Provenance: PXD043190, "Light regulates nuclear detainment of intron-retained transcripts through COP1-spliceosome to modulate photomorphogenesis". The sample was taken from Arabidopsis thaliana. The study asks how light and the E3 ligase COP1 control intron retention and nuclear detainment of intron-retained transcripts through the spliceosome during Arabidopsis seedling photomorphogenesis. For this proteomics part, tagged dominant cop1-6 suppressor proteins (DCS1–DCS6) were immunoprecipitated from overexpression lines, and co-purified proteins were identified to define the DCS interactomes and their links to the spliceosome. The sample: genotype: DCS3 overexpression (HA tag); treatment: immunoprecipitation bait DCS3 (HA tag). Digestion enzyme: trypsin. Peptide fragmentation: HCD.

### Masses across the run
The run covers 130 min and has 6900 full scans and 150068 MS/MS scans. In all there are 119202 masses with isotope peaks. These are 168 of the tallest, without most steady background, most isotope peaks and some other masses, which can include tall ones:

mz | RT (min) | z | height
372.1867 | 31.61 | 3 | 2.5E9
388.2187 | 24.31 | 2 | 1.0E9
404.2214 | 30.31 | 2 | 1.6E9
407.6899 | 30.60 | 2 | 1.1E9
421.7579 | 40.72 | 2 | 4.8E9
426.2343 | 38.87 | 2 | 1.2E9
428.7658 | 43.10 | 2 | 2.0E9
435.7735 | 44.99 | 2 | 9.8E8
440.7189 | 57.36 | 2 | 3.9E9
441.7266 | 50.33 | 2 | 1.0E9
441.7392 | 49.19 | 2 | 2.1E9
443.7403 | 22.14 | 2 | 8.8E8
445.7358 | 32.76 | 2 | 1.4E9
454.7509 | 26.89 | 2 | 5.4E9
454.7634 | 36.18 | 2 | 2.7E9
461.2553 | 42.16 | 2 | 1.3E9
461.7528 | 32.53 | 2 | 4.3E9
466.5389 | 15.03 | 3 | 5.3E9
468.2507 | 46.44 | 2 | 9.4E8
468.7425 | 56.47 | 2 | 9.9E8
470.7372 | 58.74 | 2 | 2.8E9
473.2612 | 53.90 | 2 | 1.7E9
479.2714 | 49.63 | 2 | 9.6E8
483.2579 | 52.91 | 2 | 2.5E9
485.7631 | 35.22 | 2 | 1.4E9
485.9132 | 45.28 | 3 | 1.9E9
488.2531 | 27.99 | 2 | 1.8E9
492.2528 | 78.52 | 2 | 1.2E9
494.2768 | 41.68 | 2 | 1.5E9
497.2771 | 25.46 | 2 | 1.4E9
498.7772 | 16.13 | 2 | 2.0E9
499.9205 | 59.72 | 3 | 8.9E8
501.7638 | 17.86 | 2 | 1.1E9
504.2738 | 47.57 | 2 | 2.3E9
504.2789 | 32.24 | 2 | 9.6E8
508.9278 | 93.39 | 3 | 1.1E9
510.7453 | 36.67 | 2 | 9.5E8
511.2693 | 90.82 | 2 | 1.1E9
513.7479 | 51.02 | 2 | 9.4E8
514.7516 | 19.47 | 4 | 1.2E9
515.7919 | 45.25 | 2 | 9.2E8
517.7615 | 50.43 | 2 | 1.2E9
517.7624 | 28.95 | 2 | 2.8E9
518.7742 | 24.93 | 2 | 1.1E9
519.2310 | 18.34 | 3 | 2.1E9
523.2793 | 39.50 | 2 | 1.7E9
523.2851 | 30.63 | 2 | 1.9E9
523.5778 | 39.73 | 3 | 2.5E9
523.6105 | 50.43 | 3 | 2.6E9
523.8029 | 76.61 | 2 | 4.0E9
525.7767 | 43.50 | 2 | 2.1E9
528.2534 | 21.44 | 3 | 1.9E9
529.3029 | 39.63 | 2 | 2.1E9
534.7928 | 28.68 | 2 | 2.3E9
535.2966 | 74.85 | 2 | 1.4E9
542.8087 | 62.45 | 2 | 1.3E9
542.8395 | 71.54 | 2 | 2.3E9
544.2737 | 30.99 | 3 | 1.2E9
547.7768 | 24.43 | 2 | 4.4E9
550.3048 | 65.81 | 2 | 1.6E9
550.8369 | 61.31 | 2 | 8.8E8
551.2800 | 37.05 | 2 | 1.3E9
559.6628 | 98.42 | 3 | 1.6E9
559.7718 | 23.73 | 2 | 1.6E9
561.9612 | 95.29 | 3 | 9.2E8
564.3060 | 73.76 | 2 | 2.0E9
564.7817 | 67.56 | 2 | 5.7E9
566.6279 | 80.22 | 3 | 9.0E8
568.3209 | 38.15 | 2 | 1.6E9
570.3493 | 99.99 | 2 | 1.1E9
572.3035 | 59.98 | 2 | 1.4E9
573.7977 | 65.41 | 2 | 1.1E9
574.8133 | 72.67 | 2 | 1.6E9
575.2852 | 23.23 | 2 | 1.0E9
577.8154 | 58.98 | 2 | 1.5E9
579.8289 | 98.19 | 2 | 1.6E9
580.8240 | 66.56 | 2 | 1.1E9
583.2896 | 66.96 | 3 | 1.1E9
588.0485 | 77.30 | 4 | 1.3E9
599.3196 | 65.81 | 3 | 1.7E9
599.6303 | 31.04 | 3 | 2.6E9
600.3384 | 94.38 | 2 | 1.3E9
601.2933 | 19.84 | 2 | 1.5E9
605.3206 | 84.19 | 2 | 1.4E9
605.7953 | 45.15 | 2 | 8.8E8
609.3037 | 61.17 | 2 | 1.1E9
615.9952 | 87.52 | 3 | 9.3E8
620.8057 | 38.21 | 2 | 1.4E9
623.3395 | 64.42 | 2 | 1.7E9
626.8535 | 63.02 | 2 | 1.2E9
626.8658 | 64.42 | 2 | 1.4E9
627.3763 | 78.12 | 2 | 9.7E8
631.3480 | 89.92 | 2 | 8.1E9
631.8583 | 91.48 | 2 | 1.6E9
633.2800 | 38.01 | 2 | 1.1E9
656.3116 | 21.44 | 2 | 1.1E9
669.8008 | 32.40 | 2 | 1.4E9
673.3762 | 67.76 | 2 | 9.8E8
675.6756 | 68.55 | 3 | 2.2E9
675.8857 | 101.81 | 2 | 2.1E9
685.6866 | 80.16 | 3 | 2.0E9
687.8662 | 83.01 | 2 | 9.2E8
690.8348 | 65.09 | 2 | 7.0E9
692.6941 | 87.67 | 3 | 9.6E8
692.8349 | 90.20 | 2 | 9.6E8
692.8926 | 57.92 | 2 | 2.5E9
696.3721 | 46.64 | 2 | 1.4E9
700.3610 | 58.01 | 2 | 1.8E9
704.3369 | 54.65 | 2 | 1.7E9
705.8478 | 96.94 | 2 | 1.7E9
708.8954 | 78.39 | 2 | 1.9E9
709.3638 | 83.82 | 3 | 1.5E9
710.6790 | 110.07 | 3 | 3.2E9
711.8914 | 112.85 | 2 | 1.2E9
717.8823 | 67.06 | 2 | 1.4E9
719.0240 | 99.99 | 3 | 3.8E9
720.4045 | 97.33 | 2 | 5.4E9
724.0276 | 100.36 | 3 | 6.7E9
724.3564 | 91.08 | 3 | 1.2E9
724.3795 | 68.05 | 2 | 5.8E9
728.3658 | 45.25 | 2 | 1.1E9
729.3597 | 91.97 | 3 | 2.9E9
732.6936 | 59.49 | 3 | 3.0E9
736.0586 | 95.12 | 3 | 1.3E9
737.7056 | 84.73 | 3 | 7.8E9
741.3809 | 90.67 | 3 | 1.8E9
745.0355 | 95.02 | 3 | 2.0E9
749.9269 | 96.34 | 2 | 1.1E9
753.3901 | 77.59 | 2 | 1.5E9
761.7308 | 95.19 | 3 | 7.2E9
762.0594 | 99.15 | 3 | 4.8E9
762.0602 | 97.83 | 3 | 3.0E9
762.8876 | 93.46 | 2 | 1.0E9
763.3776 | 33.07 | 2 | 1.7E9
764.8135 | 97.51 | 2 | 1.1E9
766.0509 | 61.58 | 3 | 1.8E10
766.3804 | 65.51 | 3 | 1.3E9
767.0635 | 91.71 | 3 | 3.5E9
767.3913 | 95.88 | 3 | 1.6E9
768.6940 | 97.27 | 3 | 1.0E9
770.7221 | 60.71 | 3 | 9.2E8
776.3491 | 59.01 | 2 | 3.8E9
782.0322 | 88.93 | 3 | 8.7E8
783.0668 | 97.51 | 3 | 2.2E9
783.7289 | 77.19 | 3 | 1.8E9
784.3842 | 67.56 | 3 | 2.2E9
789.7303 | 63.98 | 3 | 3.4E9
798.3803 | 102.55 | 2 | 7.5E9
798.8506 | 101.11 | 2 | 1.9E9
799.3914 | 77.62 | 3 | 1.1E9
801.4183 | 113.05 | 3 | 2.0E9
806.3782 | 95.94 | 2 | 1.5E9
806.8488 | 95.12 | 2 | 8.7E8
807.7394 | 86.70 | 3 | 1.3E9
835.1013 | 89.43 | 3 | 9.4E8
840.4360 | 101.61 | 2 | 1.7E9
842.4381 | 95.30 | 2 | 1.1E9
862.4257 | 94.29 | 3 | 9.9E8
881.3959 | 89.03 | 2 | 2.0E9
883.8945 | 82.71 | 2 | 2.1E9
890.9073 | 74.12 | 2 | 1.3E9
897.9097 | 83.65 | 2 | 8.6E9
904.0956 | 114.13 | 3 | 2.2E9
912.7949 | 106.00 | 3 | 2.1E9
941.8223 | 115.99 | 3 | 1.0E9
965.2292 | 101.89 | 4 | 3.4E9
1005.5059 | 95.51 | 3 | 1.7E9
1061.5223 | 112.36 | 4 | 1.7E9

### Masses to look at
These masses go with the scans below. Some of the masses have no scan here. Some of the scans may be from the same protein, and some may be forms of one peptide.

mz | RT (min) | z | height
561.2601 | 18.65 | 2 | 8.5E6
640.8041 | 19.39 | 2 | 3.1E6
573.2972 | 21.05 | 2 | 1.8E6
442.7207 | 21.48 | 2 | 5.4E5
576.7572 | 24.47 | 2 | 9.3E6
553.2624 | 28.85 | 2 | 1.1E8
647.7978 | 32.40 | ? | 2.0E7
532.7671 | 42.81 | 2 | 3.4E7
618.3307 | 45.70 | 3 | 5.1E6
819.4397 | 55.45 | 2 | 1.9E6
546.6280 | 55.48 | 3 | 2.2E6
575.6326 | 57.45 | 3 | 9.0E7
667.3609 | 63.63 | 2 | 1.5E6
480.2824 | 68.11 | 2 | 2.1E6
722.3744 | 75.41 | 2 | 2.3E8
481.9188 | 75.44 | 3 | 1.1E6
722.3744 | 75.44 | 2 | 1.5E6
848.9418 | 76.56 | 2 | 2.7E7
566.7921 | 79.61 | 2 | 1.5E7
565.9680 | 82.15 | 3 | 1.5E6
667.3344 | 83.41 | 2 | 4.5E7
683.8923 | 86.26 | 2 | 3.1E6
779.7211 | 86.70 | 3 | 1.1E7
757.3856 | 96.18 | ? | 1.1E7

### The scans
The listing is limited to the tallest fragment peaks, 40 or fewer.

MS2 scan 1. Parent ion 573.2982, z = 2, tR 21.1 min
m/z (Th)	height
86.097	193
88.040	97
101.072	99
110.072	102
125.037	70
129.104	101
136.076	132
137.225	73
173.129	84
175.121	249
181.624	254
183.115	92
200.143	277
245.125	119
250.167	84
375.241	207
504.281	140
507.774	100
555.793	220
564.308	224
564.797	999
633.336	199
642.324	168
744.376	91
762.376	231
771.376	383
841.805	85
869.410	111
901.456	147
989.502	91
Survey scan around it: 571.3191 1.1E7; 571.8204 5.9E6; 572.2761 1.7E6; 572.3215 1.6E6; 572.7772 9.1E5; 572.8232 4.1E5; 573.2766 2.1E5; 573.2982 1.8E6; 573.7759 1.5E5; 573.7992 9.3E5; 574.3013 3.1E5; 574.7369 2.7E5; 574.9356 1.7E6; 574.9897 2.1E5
Peak assignments: y1 +R = 175.121, y3 +LS = 375.241, y4 +E = 504.281, y5 +E = 633.336, y6 +E = 762.376, b5 = 642.324, b6 +E = 771.376, y2-NH3 = 245.125, y7-NH3 = 901.456, y8-NH3++ = 507.774, a2 = 200.143, precursor-H2O++ = 564.308, precursor-NH3++ = 564.797, immonium L/I = 86.097
Peptide: NIREEELSR
Certainty: fair, 75%

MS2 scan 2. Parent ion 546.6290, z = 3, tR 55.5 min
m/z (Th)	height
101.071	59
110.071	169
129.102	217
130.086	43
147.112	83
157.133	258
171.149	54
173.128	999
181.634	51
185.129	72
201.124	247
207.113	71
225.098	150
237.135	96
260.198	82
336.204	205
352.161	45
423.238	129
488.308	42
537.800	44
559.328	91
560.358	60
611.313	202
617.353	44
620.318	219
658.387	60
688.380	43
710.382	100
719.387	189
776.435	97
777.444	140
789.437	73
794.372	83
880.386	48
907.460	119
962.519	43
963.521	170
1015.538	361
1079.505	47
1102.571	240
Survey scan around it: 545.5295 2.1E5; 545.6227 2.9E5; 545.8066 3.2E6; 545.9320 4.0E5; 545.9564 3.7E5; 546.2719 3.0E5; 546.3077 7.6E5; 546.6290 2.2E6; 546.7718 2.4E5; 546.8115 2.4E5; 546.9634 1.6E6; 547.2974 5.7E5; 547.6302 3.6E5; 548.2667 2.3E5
Peak assignments: y1 +K = 147.112, y2 +L = 260.198, y4 +EV = 488.308, y5 +E = 617.353, y6 +A = 688.380, y7 +T = 789.437, y9 +PE = 1015.538, y10 +S = 1102.571, y11++ +H = 620.318, y13++ +VV = 719.387, b2 +TV = 201.124, y1-H2O = 129.102, y1-NH3 = 130.086, y11-H2O++ = 611.313, y13-H2O++ = 710.382, a2 = 173.128, internal HS = 225.098, internal VH = 237.135, internal VVH = 336.204, internal VVHS = 423.238, immonium H = 110.071
Peptide: TVVVHSPETAEEVLK
Certainty: firm, 99%

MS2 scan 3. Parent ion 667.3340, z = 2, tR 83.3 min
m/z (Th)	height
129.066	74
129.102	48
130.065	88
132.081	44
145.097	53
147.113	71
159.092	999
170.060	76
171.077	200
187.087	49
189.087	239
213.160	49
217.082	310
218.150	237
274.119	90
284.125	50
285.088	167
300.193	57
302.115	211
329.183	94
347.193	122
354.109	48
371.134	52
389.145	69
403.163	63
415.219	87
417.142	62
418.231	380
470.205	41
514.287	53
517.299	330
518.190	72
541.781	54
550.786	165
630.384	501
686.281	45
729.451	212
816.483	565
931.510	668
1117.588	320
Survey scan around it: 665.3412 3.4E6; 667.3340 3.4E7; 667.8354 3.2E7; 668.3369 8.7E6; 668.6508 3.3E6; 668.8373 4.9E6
Peak assignments: y1 +K = 147.113, y2 +A = 218.150, y3 +E = 347.193, y4 +A = 418.231, y5 +V = 517.299, y6 +I = 630.384, y7 +V = 729.451, y8 +S = 816.483, y9 +D = 931.510, y10 +W = 1117.588, b2 +TD = 217.082, b3 +W = 403.163, b4 +D = 518.190, y1-H2O = 129.102, y3-H2O = 329.183, y10-NH3++ = 550.786, b6-H2O = 686.281, a2 = 189.087, internal VI = 213.160, internal DW-CO = 274.119, internal SVI = 300.193, internal DW = 302.115, internal WDS-H2O = 371.134, internal WDS = 389.145, internal DSVI = 415.219, internal DWD = 417.142, immonium W = 159.092
Peptide: TDWDSVIVAEAK
Certainty: firm, 99%

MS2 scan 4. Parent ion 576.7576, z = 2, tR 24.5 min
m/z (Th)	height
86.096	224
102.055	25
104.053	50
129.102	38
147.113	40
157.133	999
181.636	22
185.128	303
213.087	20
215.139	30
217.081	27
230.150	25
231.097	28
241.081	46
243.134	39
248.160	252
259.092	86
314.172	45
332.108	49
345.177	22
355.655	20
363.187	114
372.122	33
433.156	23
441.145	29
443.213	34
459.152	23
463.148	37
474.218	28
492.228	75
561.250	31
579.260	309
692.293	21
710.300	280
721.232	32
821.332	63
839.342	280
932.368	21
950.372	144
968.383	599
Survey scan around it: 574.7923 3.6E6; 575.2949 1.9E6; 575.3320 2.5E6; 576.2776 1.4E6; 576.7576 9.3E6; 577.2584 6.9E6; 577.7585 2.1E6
Peak assignments: y1 +K = 147.113, y2 +T = 248.160, y3 +D = 363.187, y4 +E = 492.228, y5 +S = 579.260, y6 +M = 710.300, y6++ = 355.655, y7 +E = 839.342, y8 +E = 968.383, b2 +AI = 185.128, b3 +E = 314.172, b4 +E = 443.213, y1-H2O = 129.102, y2-H2O = 230.150, y3-H2O = 345.177, y4-H2O = 474.218, y5-H2O = 561.250, y6-H2O = 692.293, y7-H2O = 821.332, y8-H2O = 950.372, a2 = 157.133, internal IE-CO = 215.139, internal SE = 217.081, internal EE-CO = 231.097, internal EE-H2O = 241.081, internal IE = 243.134, internal EE = 259.092, internal SED = 332.108, internal SEDT = 433.156, internal MSED = 463.148, immonium L/I = 86.096, immonium E = 102.055, immonium M = 104.053
Peptide: AIEEMSEDTK
Certainty: firm, 99%

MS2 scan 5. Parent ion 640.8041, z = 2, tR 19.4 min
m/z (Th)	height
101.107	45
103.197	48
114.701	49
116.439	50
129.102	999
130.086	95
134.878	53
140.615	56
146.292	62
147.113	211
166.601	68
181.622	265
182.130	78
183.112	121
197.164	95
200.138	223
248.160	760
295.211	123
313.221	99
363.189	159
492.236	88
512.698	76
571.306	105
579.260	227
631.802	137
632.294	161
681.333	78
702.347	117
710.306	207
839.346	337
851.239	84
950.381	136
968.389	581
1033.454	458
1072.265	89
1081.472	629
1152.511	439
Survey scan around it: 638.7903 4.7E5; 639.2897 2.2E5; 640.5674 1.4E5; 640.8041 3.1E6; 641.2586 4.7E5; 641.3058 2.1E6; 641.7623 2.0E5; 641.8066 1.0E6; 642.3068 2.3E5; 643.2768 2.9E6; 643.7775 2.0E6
Against scan 4, this peptide measures about 128.09 Da heavier. Recurring here: that scan's y1, y2, y3, y4, y5, y6, y7 and y8. Shifted by that mass: scan 4's b2 to 313.221 (b3 here), b4 to 571.306 (b5 here).
Peak assignments: y1 +K = 147.113, y2 +T = 248.160, y3 +D = 363.189, y4 +E = 492.236, y5 +S = 579.260, y6 +M = 710.306, y7 +E = 839.346, y8 +E = 968.389, y9 +I = 1081.472, y10 +A = 1152.511, b2 +KA = 200.138, b3 +I = 313.221, b5 +EE = 571.306, b6 +M = 702.347, b9 +SED = 1033.454, y1-H2O = 129.102, y1-NH3 = 130.086, y8-H2O = 950.381, b2-H2O = 182.130, b2-NH3 = 183.112, b3-H2O = 295.211, a1 = 101.107, precursor-H2O++ = 631.802, precursor-NH3++ = 632.294
Peptide: KAIEEMSEDTK
Certainty: firm, 99%

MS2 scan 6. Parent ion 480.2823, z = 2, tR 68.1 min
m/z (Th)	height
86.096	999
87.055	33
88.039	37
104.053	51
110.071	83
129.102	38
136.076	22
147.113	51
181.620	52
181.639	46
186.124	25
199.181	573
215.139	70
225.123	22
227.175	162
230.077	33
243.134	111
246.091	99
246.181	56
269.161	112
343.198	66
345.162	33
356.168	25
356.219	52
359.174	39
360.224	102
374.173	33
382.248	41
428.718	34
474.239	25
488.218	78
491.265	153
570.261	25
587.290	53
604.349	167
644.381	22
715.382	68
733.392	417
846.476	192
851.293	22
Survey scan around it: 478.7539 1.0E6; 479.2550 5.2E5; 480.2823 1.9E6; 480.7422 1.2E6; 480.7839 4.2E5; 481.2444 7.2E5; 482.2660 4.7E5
Peak assignments: y1 +K = 147.113, y2 +V = 246.181, y3 +N = 360.224, y4 +M = 491.265, y5 +I = 604.349, y6 +E = 733.392, y7 +L = 846.476, b2 +IL = 227.175, b3 +E = 356.219, y1-H2O = 129.102, y3-NH3 = 343.198, y4-NH3 = 474.239, y6-H2O = 715.382, a2 = 199.181, internal LE-CO = 215.139, internal LE-H2O = 225.123, internal LE = 243.134, internal MN = 246.091, internal MNV = 345.162, internal IMN = 359.174, internal EIM = 374.173, internal EIMN = 488.218, immonium L/I = 86.096, immonium N = 87.055, immonium M = 104.053
Peptide: ILEIMNVK
Certainty: firm, 99%

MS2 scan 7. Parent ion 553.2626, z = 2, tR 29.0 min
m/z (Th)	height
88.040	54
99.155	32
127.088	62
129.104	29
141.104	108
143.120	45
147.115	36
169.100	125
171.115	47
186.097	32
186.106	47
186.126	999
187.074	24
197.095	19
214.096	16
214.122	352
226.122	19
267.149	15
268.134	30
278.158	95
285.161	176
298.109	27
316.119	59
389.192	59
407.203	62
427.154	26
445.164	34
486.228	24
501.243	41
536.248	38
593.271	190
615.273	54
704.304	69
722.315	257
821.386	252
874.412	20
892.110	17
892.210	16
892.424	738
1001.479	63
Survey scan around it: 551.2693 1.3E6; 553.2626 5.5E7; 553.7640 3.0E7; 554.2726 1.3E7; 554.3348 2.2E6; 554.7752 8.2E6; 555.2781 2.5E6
Peak assignments: y1 +K = 147.115, y2 +M = 278.158, y3 +E = 407.203, y4 +E = 536.248, y5 +G = 593.271, y6 +E = 722.315, y7 +V = 821.386, y8 +A = 892.424, b2 +NV = 214.122, b3 +A = 285.161, y1-H2O = 129.104, y3-H2O = 389.192, y6-H2O = 704.304, y8-H2O = 874.412, b2-NH3 = 197.095, b3-H2O = 267.149, b3-NH3 = 268.134, a2 = 186.126, internal VA-CO = 143.120, internal VA = 171.115, internal EG = 187.074, internal EGE-H2O = 298.109, internal EGE = 316.119, internal EGEE = 445.164
Peptide: NVAVEGEEMK
Certainty: firm, 99%

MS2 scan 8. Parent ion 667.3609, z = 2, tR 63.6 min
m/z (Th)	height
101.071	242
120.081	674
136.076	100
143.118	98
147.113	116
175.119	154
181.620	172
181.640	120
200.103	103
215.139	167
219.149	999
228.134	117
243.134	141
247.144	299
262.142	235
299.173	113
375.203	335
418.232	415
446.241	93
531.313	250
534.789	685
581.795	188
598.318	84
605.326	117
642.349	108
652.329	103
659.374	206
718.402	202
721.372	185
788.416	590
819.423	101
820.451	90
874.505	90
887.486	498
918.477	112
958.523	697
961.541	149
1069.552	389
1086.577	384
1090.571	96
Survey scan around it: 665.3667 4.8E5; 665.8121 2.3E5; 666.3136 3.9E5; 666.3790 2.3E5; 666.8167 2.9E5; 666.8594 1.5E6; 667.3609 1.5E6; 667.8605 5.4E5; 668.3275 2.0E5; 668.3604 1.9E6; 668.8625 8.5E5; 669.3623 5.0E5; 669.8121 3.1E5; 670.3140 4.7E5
Peak assignments: y1 +K = 147.113, y2 +D = 262.142, y4 +GV = 418.232, y5 +L = 531.313, y6 +Q = 659.374, y7 +E = 788.416, y8 +V = 887.486, y9 +A = 958.523, y10 +Q = 1086.577, b2 +FV = 247.144, b3 +Q = 375.203, b4 +A = 446.241, y6-NH3 = 642.349, y10-NH3 = 1069.552, y10-H2O++ = 534.789, a2 = 219.149, internal QA = 200.103, internal VQ = 228.134, internal VQA = 299.173, immonium Q = 101.071, immonium F = 120.081
Peptide: FVQAVEQLGVDK at M+1
Certainty: firm, 99%

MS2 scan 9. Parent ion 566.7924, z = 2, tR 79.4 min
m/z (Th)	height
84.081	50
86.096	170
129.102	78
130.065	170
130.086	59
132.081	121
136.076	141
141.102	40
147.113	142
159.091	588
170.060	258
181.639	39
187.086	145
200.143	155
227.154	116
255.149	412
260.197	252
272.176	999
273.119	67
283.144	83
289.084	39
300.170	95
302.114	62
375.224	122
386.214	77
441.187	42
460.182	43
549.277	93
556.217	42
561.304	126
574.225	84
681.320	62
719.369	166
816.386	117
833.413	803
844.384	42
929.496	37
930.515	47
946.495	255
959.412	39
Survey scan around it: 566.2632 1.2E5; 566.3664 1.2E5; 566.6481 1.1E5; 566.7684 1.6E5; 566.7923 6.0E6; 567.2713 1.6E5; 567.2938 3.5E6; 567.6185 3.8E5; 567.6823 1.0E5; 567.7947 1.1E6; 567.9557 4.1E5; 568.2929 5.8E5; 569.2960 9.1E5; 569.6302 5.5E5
Peak assignments: y1 +K = 147.113, y2 +L = 260.197, y3 +D = 375.224, y4 +W = 561.304, y6 +GT = 719.369, y7 +N = 833.413, y8 +I = 946.495, b2 +WI = 300.170, y1-H2O = 129.102, y1-NH3 = 130.086, y7-NH3 = 816.386, a2 = 272.176, a3 = 386.214, internal NGT = 273.119, internal WD = 302.114, internal GTWD = 460.182, immonium K-NH3 = 84.081, immonium L/I = 86.096, immonium W = 159.091
Peptide: WINGTWDLK
Certainty: firm, 99%

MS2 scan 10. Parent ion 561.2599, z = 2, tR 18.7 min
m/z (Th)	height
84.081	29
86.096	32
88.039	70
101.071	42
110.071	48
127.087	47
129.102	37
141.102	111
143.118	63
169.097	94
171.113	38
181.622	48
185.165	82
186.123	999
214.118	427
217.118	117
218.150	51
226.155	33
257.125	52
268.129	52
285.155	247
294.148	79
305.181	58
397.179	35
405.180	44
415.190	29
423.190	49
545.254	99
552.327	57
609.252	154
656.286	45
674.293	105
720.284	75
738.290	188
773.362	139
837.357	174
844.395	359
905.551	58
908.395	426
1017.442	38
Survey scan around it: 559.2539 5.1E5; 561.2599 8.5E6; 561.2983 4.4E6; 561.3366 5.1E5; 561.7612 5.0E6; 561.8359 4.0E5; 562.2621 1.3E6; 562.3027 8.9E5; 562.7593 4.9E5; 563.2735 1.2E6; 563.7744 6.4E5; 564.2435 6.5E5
Relative to scan 7, the neutral mass is about 15.99 Da heavier. Recurring here: that scan's b2 and b3. Moved by the same mass: scan 7's y2 to 294.148, y3 to 423.190, y5 to 609.252.
Peak assignments: y2 +M[Oxidation]K = 294.148, y3 +E = 423.190, y5 +GE = 609.252, y6 +E = 738.290, y7 +V = 837.357, y8 +A = 908.395, b2 +NV = 214.118, b3 +A = 285.155, y1-H2O = 129.102, y3-H2O = 405.180, y5-CH4SO = 545.254, y6-CH4SO = 674.293, y6-H2O = 720.284, y7-CH4SO = 773.362, b3-NH3 = 268.129, a2 = 186.123, internal VA-CO = 143.118, internal VA = 171.113, immonium K-NH3 = 84.081
Peptide: NVAVEGEEM[Oxidation]K
Certainty: firm, 99%

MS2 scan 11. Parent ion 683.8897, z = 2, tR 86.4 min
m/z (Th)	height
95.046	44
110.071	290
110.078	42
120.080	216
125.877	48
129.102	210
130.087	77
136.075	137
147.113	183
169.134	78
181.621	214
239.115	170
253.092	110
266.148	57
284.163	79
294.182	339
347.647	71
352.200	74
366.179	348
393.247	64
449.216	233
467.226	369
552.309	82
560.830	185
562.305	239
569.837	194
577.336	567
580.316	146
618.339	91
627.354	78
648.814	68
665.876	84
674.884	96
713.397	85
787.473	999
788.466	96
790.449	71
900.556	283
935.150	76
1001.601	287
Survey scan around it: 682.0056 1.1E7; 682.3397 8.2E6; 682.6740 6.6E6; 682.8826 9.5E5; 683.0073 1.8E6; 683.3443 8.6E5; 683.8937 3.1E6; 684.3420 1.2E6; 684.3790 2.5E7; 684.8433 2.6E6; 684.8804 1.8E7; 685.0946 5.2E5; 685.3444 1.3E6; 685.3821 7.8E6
Peak assignments: y1 +K = 147.113, y2 +F = 294.182, y3 +V = 393.247, y5 +PS = 577.336, y7 +PL = 787.473, y8 +L = 900.556, y9 +T = 1001.601, y10++ +H = 569.837, y11++ +D = 627.354, b3 +IDH = 366.179, b4 +T = 467.226, b5 +L = 580.316, b7 +PL = 790.449, y1-H2O = 129.102, y1-NH3 = 130.087, y10-H2O++ = 560.830, y11-H2O++ = 618.339, b4-H2O = 449.216, b5-H2O = 562.305, precursor-H2O++ = 674.884, internal HT = 239.115, internal DH = 253.092, internal PSV-H2O = 266.148, internal PSV = 284.163, internal HTL = 352.200, immonium H = 110.071, immonium F = 120.080
Peptide: IDHTLPLPSVFK
Certainty: firm, 99%

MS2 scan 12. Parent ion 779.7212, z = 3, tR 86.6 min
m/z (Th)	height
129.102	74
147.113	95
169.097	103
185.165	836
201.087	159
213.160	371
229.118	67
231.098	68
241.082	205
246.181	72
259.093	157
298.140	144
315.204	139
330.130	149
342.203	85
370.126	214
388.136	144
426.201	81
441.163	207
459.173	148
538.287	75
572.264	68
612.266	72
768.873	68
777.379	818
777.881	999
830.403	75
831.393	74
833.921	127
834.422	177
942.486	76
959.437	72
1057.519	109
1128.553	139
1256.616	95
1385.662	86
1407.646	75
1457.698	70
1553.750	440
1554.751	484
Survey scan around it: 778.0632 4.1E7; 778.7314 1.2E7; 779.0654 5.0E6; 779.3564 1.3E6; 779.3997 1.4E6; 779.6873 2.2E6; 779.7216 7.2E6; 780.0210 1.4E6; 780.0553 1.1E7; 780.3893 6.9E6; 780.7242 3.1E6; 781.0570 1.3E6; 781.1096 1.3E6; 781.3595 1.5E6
Peak assignments: y1 +K = 147.113, y2 +V = 246.181, y4 +EY = 538.287, y7 +EFK = 942.486, y8 +D = 1057.519, y9 +A = 1128.553, y10 +Q = 1256.616, y11 +E = 1385.662, y13 +PA = 1553.750, y13++ = 777.379, y14++ +L = 833.921, b2 +LV = 213.160, b3 +E = 342.203, y1-H2O = 129.102, a2 = 185.165, internal PA = 169.097, internal EA = 201.087, internal VE = 229.118, internal EE-CO = 231.098, internal EE-H2O = 241.082, internal EE = 259.093, internal PAE = 298.140, internal EEA = 330.130, internal EEE-H2O = 370.126, internal EEE = 388.136, internal PAEQ = 426.201, internal EEEA = 459.173, internal PAEQAD = 612.266, y13++ isotope = 777.881, y14++ isotope = 834.422, y13 isotope = 1554.751
Peptide: LVEEEALPAEQADEFKEYVK
Certainty: firm, 99%

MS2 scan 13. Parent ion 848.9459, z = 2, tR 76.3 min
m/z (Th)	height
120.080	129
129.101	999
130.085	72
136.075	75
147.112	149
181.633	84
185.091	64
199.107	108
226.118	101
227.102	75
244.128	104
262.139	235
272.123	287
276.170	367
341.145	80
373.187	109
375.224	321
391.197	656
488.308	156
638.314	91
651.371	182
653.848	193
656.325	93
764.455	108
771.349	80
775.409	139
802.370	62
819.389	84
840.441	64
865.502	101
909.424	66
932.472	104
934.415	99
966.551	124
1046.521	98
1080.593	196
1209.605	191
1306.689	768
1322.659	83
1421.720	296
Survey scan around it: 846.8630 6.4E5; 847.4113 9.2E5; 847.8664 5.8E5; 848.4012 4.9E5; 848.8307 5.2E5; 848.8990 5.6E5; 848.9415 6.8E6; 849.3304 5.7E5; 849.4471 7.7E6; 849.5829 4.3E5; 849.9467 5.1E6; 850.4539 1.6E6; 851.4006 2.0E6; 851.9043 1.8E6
Peak assignments: y1 +K = 147.112, y2 +D = 262.139, y3 +L = 375.224, y4 +I = 488.308, y5 +Y = 651.371, y6 +L = 764.455, y7 +T = 865.502, y8 +T = 966.551, y9 +N = 1080.593, y11 +PE = 1306.689, y11++ = 653.848, y12 +D = 1421.720, y13++ +K = 775.409, b2 +FK = 276.170, b3 +D = 391.197, b9 = 1046.521, b11 +YI = 1322.659, y1-H2O = 129.101, y1-NH3 = 130.085, y2-H2O = 244.128, b3-H2O = 373.187, internal PE-CO = 199.107, internal PE = 227.102, internal PEN = 341.145, internal PENTTL = 656.325, immonium F = 120.080, immonium Y = 136.075
Peptide: FKDPENTTLYILDK
Certainty: firm, 99%

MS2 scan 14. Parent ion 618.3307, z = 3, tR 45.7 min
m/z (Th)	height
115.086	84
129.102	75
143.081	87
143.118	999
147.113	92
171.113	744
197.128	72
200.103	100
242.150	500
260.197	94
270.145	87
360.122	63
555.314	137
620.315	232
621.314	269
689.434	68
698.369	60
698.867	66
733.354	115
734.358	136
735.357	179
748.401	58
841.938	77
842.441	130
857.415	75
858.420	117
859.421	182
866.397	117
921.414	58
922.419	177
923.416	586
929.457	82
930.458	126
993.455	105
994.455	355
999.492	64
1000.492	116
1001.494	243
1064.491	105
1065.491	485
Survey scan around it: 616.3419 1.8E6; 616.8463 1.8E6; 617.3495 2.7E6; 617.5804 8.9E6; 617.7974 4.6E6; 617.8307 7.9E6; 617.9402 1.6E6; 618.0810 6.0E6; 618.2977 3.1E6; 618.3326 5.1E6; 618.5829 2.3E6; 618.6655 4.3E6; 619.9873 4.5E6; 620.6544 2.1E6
Peak assignments: y1 +K = 147.113, y6 = 689.434, y12++ = 698.369, y15++ +STV = 841.938, b2 +AV = 171.113, b6 = 621.314, b7 +N = 735.357, b9 +GE = 921.414, b14++ = 733.354, y1-H2O = 129.102, a2 = 143.118, y12++ isotope = 698.867, y15++ isotope = 842.441
Peptide: AVSTVYNGEDKPGFLKK
Certainty: firm, 99%

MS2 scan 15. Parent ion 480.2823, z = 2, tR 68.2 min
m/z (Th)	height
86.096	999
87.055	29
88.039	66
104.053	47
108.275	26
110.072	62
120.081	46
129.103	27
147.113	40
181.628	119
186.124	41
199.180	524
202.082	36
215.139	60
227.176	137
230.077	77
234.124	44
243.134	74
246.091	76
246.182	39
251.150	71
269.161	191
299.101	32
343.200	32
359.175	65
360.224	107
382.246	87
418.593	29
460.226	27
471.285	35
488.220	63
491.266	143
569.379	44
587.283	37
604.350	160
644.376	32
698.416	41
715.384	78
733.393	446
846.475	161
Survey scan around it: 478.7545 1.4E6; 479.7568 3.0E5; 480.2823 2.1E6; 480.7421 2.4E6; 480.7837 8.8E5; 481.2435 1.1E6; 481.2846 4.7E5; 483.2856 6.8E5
Same precursor as scan 6 and at about the same time. Recurring here: that scan's b2, y1, y2, y3, y4, y5, y6 and y7.
Peak assignments: y1 +K = 147.113, y2 +V = 246.182, y3 +N = 360.224, y4 +M = 491.266, y5 +I = 604.350, y6 +E = 733.393, y7 +L = 846.475, b2 +IL = 227.176, y1-H2O = 129.103, y3-NH3 = 343.200, y6-H2O = 715.384, a2 = 199.180, internal LE-CO = 215.139, internal LE = 243.134, internal MN = 246.091, internal IMN = 359.175, internal EIMN = 488.220, immonium L/I = 86.096, immonium N = 87.055, immonium M = 104.053
Peptide: ILEIMNVK
Certainty: firm, 99%

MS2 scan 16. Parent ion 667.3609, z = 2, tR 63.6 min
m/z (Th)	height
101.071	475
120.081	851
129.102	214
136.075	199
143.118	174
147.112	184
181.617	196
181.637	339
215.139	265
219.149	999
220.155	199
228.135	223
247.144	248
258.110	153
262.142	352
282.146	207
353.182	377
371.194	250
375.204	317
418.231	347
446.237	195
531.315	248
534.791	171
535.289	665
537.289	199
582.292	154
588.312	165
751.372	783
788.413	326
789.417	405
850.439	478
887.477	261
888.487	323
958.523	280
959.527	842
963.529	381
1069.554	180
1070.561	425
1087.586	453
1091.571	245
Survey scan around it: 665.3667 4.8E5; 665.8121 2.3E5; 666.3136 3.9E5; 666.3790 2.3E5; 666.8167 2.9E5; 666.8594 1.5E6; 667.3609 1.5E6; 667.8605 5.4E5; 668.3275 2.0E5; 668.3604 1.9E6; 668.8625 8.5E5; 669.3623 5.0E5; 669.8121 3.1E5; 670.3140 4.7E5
Peak assignments: y1 +K = 147.112, y2 +D = 262.142, y4 +GV = 418.231, y5 +L = 531.315, y7 +EQ = 788.413, y8 +V = 887.477, y9 +A = 958.523, b2 +FV = 247.144, b3 +Q = 375.204, b4 +A = 446.237, y1-H2O = 129.102, y10-NH3 = 1069.554, y10-H2O++ = 534.791, y10-NH3++ = 535.289, a2 = 219.149, internal VQ = 228.135, internal EQ = 258.110, internal EQL-H2O = 353.182, internal EQL = 371.194, immonium Q = 101.071, immonium F = 120.081, a2 isotope = 220.155, y7 isotope = 789.417, y8 isotope = 888.487, y9 isotope = 959.527, y10-NH3 isotope = 1070.561
Peptide: FVQAVEQLGVDK at M+1
Certainty: firm, 99%

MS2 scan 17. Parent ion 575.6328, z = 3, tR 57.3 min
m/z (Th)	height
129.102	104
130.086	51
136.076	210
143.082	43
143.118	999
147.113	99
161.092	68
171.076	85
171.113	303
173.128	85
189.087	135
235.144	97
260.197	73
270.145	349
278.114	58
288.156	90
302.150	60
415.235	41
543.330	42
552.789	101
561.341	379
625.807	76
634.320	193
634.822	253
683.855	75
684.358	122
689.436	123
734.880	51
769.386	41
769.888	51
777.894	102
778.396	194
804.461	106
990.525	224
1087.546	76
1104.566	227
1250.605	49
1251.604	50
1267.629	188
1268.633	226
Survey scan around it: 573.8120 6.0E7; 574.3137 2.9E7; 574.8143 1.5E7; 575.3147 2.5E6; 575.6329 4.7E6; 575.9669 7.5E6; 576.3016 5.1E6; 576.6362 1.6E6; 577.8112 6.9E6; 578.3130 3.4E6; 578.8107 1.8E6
Compared with scan 14, this peptide measures about 128.09 Da lighter. The peaks in common include scan 14's b2 and y1. Moved by the same mass, divided by the ion's charge: that scan's y6 to 561.341 (y5 here), y12++ to 634.320 (y11++ here), y15++ to 777.894 (y14++ here).
Peak assignments: y1 +K = 147.113, y2 +L = 260.197, y5 +PGF = 561.341, y6 +K = 689.436, y7 +D = 804.461, y9 +GE = 990.525, y10 +N = 1104.566, y10++ = 552.789, y11 +Y = 1267.629, y11++ = 634.320, y12++ +V = 683.855, y14++ +ST = 777.894, b2 +AV = 171.113, y1-H2O = 129.102, y1-NH3 = 130.086, y10-NH3 = 1087.546, y11-NH3 = 1250.605, y11-NH3++ = 625.807, y14-NH3++ = 769.386, a2 = 143.118, internal ST-CO = 161.092, internal ST-H2O = 171.076, internal ST = 189.087, internal VST-H2O = 270.145, internal YN = 278.114, internal VST = 288.156, internal PGF = 302.150, internal PGFL = 415.235, immonium Y = 136.076, y11++ isotope = 634.822, y12++ isotope = 684.358, y14-NH3++ isotope = 769.888, y11-NH3 isotope = 1251.604, y11 isotope = 1268.633
Peptide: AVSTVYNGEDKPGFLK
Certainty: firm, 99%

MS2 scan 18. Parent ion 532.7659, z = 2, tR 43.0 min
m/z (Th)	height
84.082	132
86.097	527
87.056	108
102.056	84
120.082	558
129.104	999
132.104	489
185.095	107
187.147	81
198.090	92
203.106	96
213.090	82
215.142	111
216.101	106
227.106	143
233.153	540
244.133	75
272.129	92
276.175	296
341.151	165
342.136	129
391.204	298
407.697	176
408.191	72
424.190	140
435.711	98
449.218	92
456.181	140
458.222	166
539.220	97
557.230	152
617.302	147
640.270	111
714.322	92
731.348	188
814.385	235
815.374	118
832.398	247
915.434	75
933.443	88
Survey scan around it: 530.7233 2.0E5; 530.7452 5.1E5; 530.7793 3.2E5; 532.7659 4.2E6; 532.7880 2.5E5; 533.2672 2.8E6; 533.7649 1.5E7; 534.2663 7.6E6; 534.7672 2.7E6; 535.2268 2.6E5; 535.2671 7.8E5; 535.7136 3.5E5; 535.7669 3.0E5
Peak assignments: y1 +L = 132.104, y2 +T = 233.153, b2 +FK = 276.175, b3 +D = 391.204, b5 +PE = 617.302, b6 +N = 731.348, b7 +T = 832.398, b8 +T = 933.443, y2-H2O = 215.142, b6-NH3 = 714.322, b7-H2O = 814.385, b7-NH3 = 815.374, b7-H2O++ = 407.697, b7-NH3++ = 408.191, b8-H2O = 915.434, b8-H2O++ = 458.222, internal DP-CO = 185.095, internal NT-H2O = 198.090, internal TT = 203.106, internal DP = 213.090, internal NT = 216.101, internal PE = 227.106, internal KD = 244.133, internal PEN = 341.151, internal DPE = 342.136, internal DPEN = 456.181, immonium K-NH3 = 84.082, immonium L/I = 86.097, immonium N = 87.056, immonium E = 102.056, immonium F = 120.082
Peptide: FKDPENTTL
Certainty: firm, 98%

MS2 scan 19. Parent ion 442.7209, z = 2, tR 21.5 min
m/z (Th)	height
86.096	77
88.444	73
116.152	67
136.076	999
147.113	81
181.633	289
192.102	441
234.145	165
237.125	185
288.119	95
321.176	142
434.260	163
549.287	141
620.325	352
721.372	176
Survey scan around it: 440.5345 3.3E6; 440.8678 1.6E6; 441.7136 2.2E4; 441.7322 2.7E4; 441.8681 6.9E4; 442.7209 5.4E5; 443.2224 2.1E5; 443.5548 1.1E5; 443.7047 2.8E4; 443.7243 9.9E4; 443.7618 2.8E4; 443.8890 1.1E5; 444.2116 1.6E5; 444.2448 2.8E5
Peak assignments: y1 +K = 147.113, y2 +S = 234.145, y3 +S = 321.176, y4 +L = 434.260, y5 +D = 549.287, y6 +A = 620.325, y7 +T = 721.372, a2 = 237.125, internal TAD = 288.119, immonium L/I = 86.096, immonium Y = 136.076
Peptide: YTADLSSK
Certainty: firm, 99%

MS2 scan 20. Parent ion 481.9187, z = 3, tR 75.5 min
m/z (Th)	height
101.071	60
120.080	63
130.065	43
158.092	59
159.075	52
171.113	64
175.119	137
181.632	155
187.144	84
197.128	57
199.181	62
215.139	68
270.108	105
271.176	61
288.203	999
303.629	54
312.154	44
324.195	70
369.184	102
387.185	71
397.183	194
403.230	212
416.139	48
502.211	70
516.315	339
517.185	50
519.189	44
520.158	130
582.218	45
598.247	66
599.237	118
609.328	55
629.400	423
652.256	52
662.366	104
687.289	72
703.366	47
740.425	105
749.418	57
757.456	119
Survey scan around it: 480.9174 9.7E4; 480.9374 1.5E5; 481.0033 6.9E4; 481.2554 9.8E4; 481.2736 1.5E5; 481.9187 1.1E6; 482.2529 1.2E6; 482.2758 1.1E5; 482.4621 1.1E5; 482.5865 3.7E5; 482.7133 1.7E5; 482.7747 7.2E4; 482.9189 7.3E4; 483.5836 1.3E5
Peak assignments: y1 +R = 175.119, y2 +I = 288.203, y3 +D = 403.230, y4 +L = 516.315, y5 +L = 629.400, y6 +Q = 757.456, b2 +LG = 171.113, b4 +TD = 387.185, b5 +D = 502.211, b7 +NA = 687.289, y1-NH3 = 158.092, y2-NH3 = 271.176, y6-NH3 = 740.425, b6-H2O = 598.247, b6-NH3 = 599.237, internal GT = 159.075, internal DDNA = 416.139, immonium Q = 101.071
Peptide: LGTDDNAQLLDIR
Certainty: firm, 99%

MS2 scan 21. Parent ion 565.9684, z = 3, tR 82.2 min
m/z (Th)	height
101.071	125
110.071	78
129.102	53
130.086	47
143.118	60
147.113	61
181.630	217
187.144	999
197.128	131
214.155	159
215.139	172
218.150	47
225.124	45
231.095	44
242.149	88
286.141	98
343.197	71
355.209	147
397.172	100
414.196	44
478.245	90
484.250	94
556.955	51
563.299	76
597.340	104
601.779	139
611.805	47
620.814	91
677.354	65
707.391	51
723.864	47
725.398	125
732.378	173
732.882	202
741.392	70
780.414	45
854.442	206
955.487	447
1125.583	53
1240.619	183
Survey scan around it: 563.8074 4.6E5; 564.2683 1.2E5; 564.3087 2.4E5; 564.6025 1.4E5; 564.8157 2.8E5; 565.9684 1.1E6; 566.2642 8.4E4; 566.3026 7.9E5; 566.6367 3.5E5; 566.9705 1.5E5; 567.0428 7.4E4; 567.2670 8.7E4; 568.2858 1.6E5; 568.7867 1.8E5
Peak assignments: y1 +K = 147.113, y2 +A = 218.150, y3 +H = 355.209, y4 +E = 484.250, y5 +I = 597.340, y6 +Q = 725.398, y7 +E = 854.442, y8 +T = 955.487, y8++ = 478.245, y10 +GI = 1125.583, y10++ = 563.299, y11 +D = 1240.619, y11++ = 620.814, y12++ +I = 677.354, y13++ +Q = 741.392, b2 +TL = 215.139, b3 +Q = 343.197, y1-H2O = 129.102, y1-NH3 = 130.086, y6-H2O = 707.391, y11-H2O++ = 611.805, y13-H2O++ = 732.378, b2-H2O = 197.128, a2 = 187.144, internal LQ-CO = 214.155, internal LQ = 242.149, internal IDG = 286.141, internal QIDG = 414.196, immonium Q = 101.071, immonium H = 110.071, y13-H2O++ isotope = 732.882
Peptide: TLQIDGITEQIEHAK
Certainty: firm, 99%

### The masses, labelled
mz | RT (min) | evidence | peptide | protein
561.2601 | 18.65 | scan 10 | NVAVEGEEM[Oxidation]K | LIL3.1
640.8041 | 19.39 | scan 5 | KAIEEMSEDTK | HIT4
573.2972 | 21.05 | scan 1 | NIREEELSR (uncertain) | CYP71B6, if the peptide is right
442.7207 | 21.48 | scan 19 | YTADLSSK | PGL2
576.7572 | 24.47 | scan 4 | AIEEMSEDTK | HIT4
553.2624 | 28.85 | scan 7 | NVAVEGEEMK | LIL3.1
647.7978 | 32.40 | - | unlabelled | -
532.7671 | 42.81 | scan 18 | FKDPENTTL | STR4
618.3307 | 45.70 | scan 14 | AVSTVYNGEDKPGFLKK | STR4
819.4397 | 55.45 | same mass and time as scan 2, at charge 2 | TVVVHSPETAEEVLK | CYP71B6
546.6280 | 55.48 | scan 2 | TVVVHSPETAEEVLK | CYP71B6
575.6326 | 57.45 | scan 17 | AVSTVYNGEDKPGFLK | STR4
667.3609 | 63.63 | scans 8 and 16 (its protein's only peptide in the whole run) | FVQAVEQLGVDK at M+1 | GLK2 (rests on one peptide)
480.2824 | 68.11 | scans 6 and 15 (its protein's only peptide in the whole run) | ILEIMNVK | GLK2 (rests on one peptide)
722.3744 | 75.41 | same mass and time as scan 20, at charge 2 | LGTDDNAQLLDIR | STR4
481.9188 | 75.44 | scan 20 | LGTDDNAQLLDIR | STR4
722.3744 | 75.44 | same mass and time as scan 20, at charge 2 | LGTDDNAQLLDIR | STR4
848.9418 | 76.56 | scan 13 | FKDPENTTLYILDK | STR4
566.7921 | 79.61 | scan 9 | WINGTWDLK | LIL3.1
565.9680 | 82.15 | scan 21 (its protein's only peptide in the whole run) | TLQIDGITEQIEHAK | K Homology domain-containing protein (A0A5S9X187) (rests on one peptide)
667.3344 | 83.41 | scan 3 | TDWDSVIVAEAK | LIL3.1
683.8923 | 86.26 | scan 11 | IDHTLPLPSVFK | PFP-BETA2
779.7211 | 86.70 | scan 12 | LVEEEALPAEQADEFKEYVK | HIT4
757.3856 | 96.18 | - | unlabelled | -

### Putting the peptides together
- Scans 3, 7, 9 and 10: 3 peptides of Light-harvesting complex-like protein 3 isotype 1, chloroplastic (LIL3.1, Q9SYX1). These scans cover residues 85-94, 107-115 and 123-134 of its 262 residues.
- Scans 4, 5 and 12: 3 peptides of Protein HEAT INTOLERANT 4 (HIT4, A2RVJ8). These scans cover residues 345-364 and 383-393 of its 434 residues.
- Scans 6, 8, 15 and 16: 2 peptides of Transcription activator GLK2 (GLK2, Q9FFH0). These scans cover residues 160-171 and 177-184 of its 386 residues.
- Scans 13, 14, 17, 18 and 20: 5 peptides of Rhodanese-like domain-containing protein 4, chloroplastic (STR4, Q9M158). These scans cover residues 142-154, 174-190 and 195-208 of its 466 residues.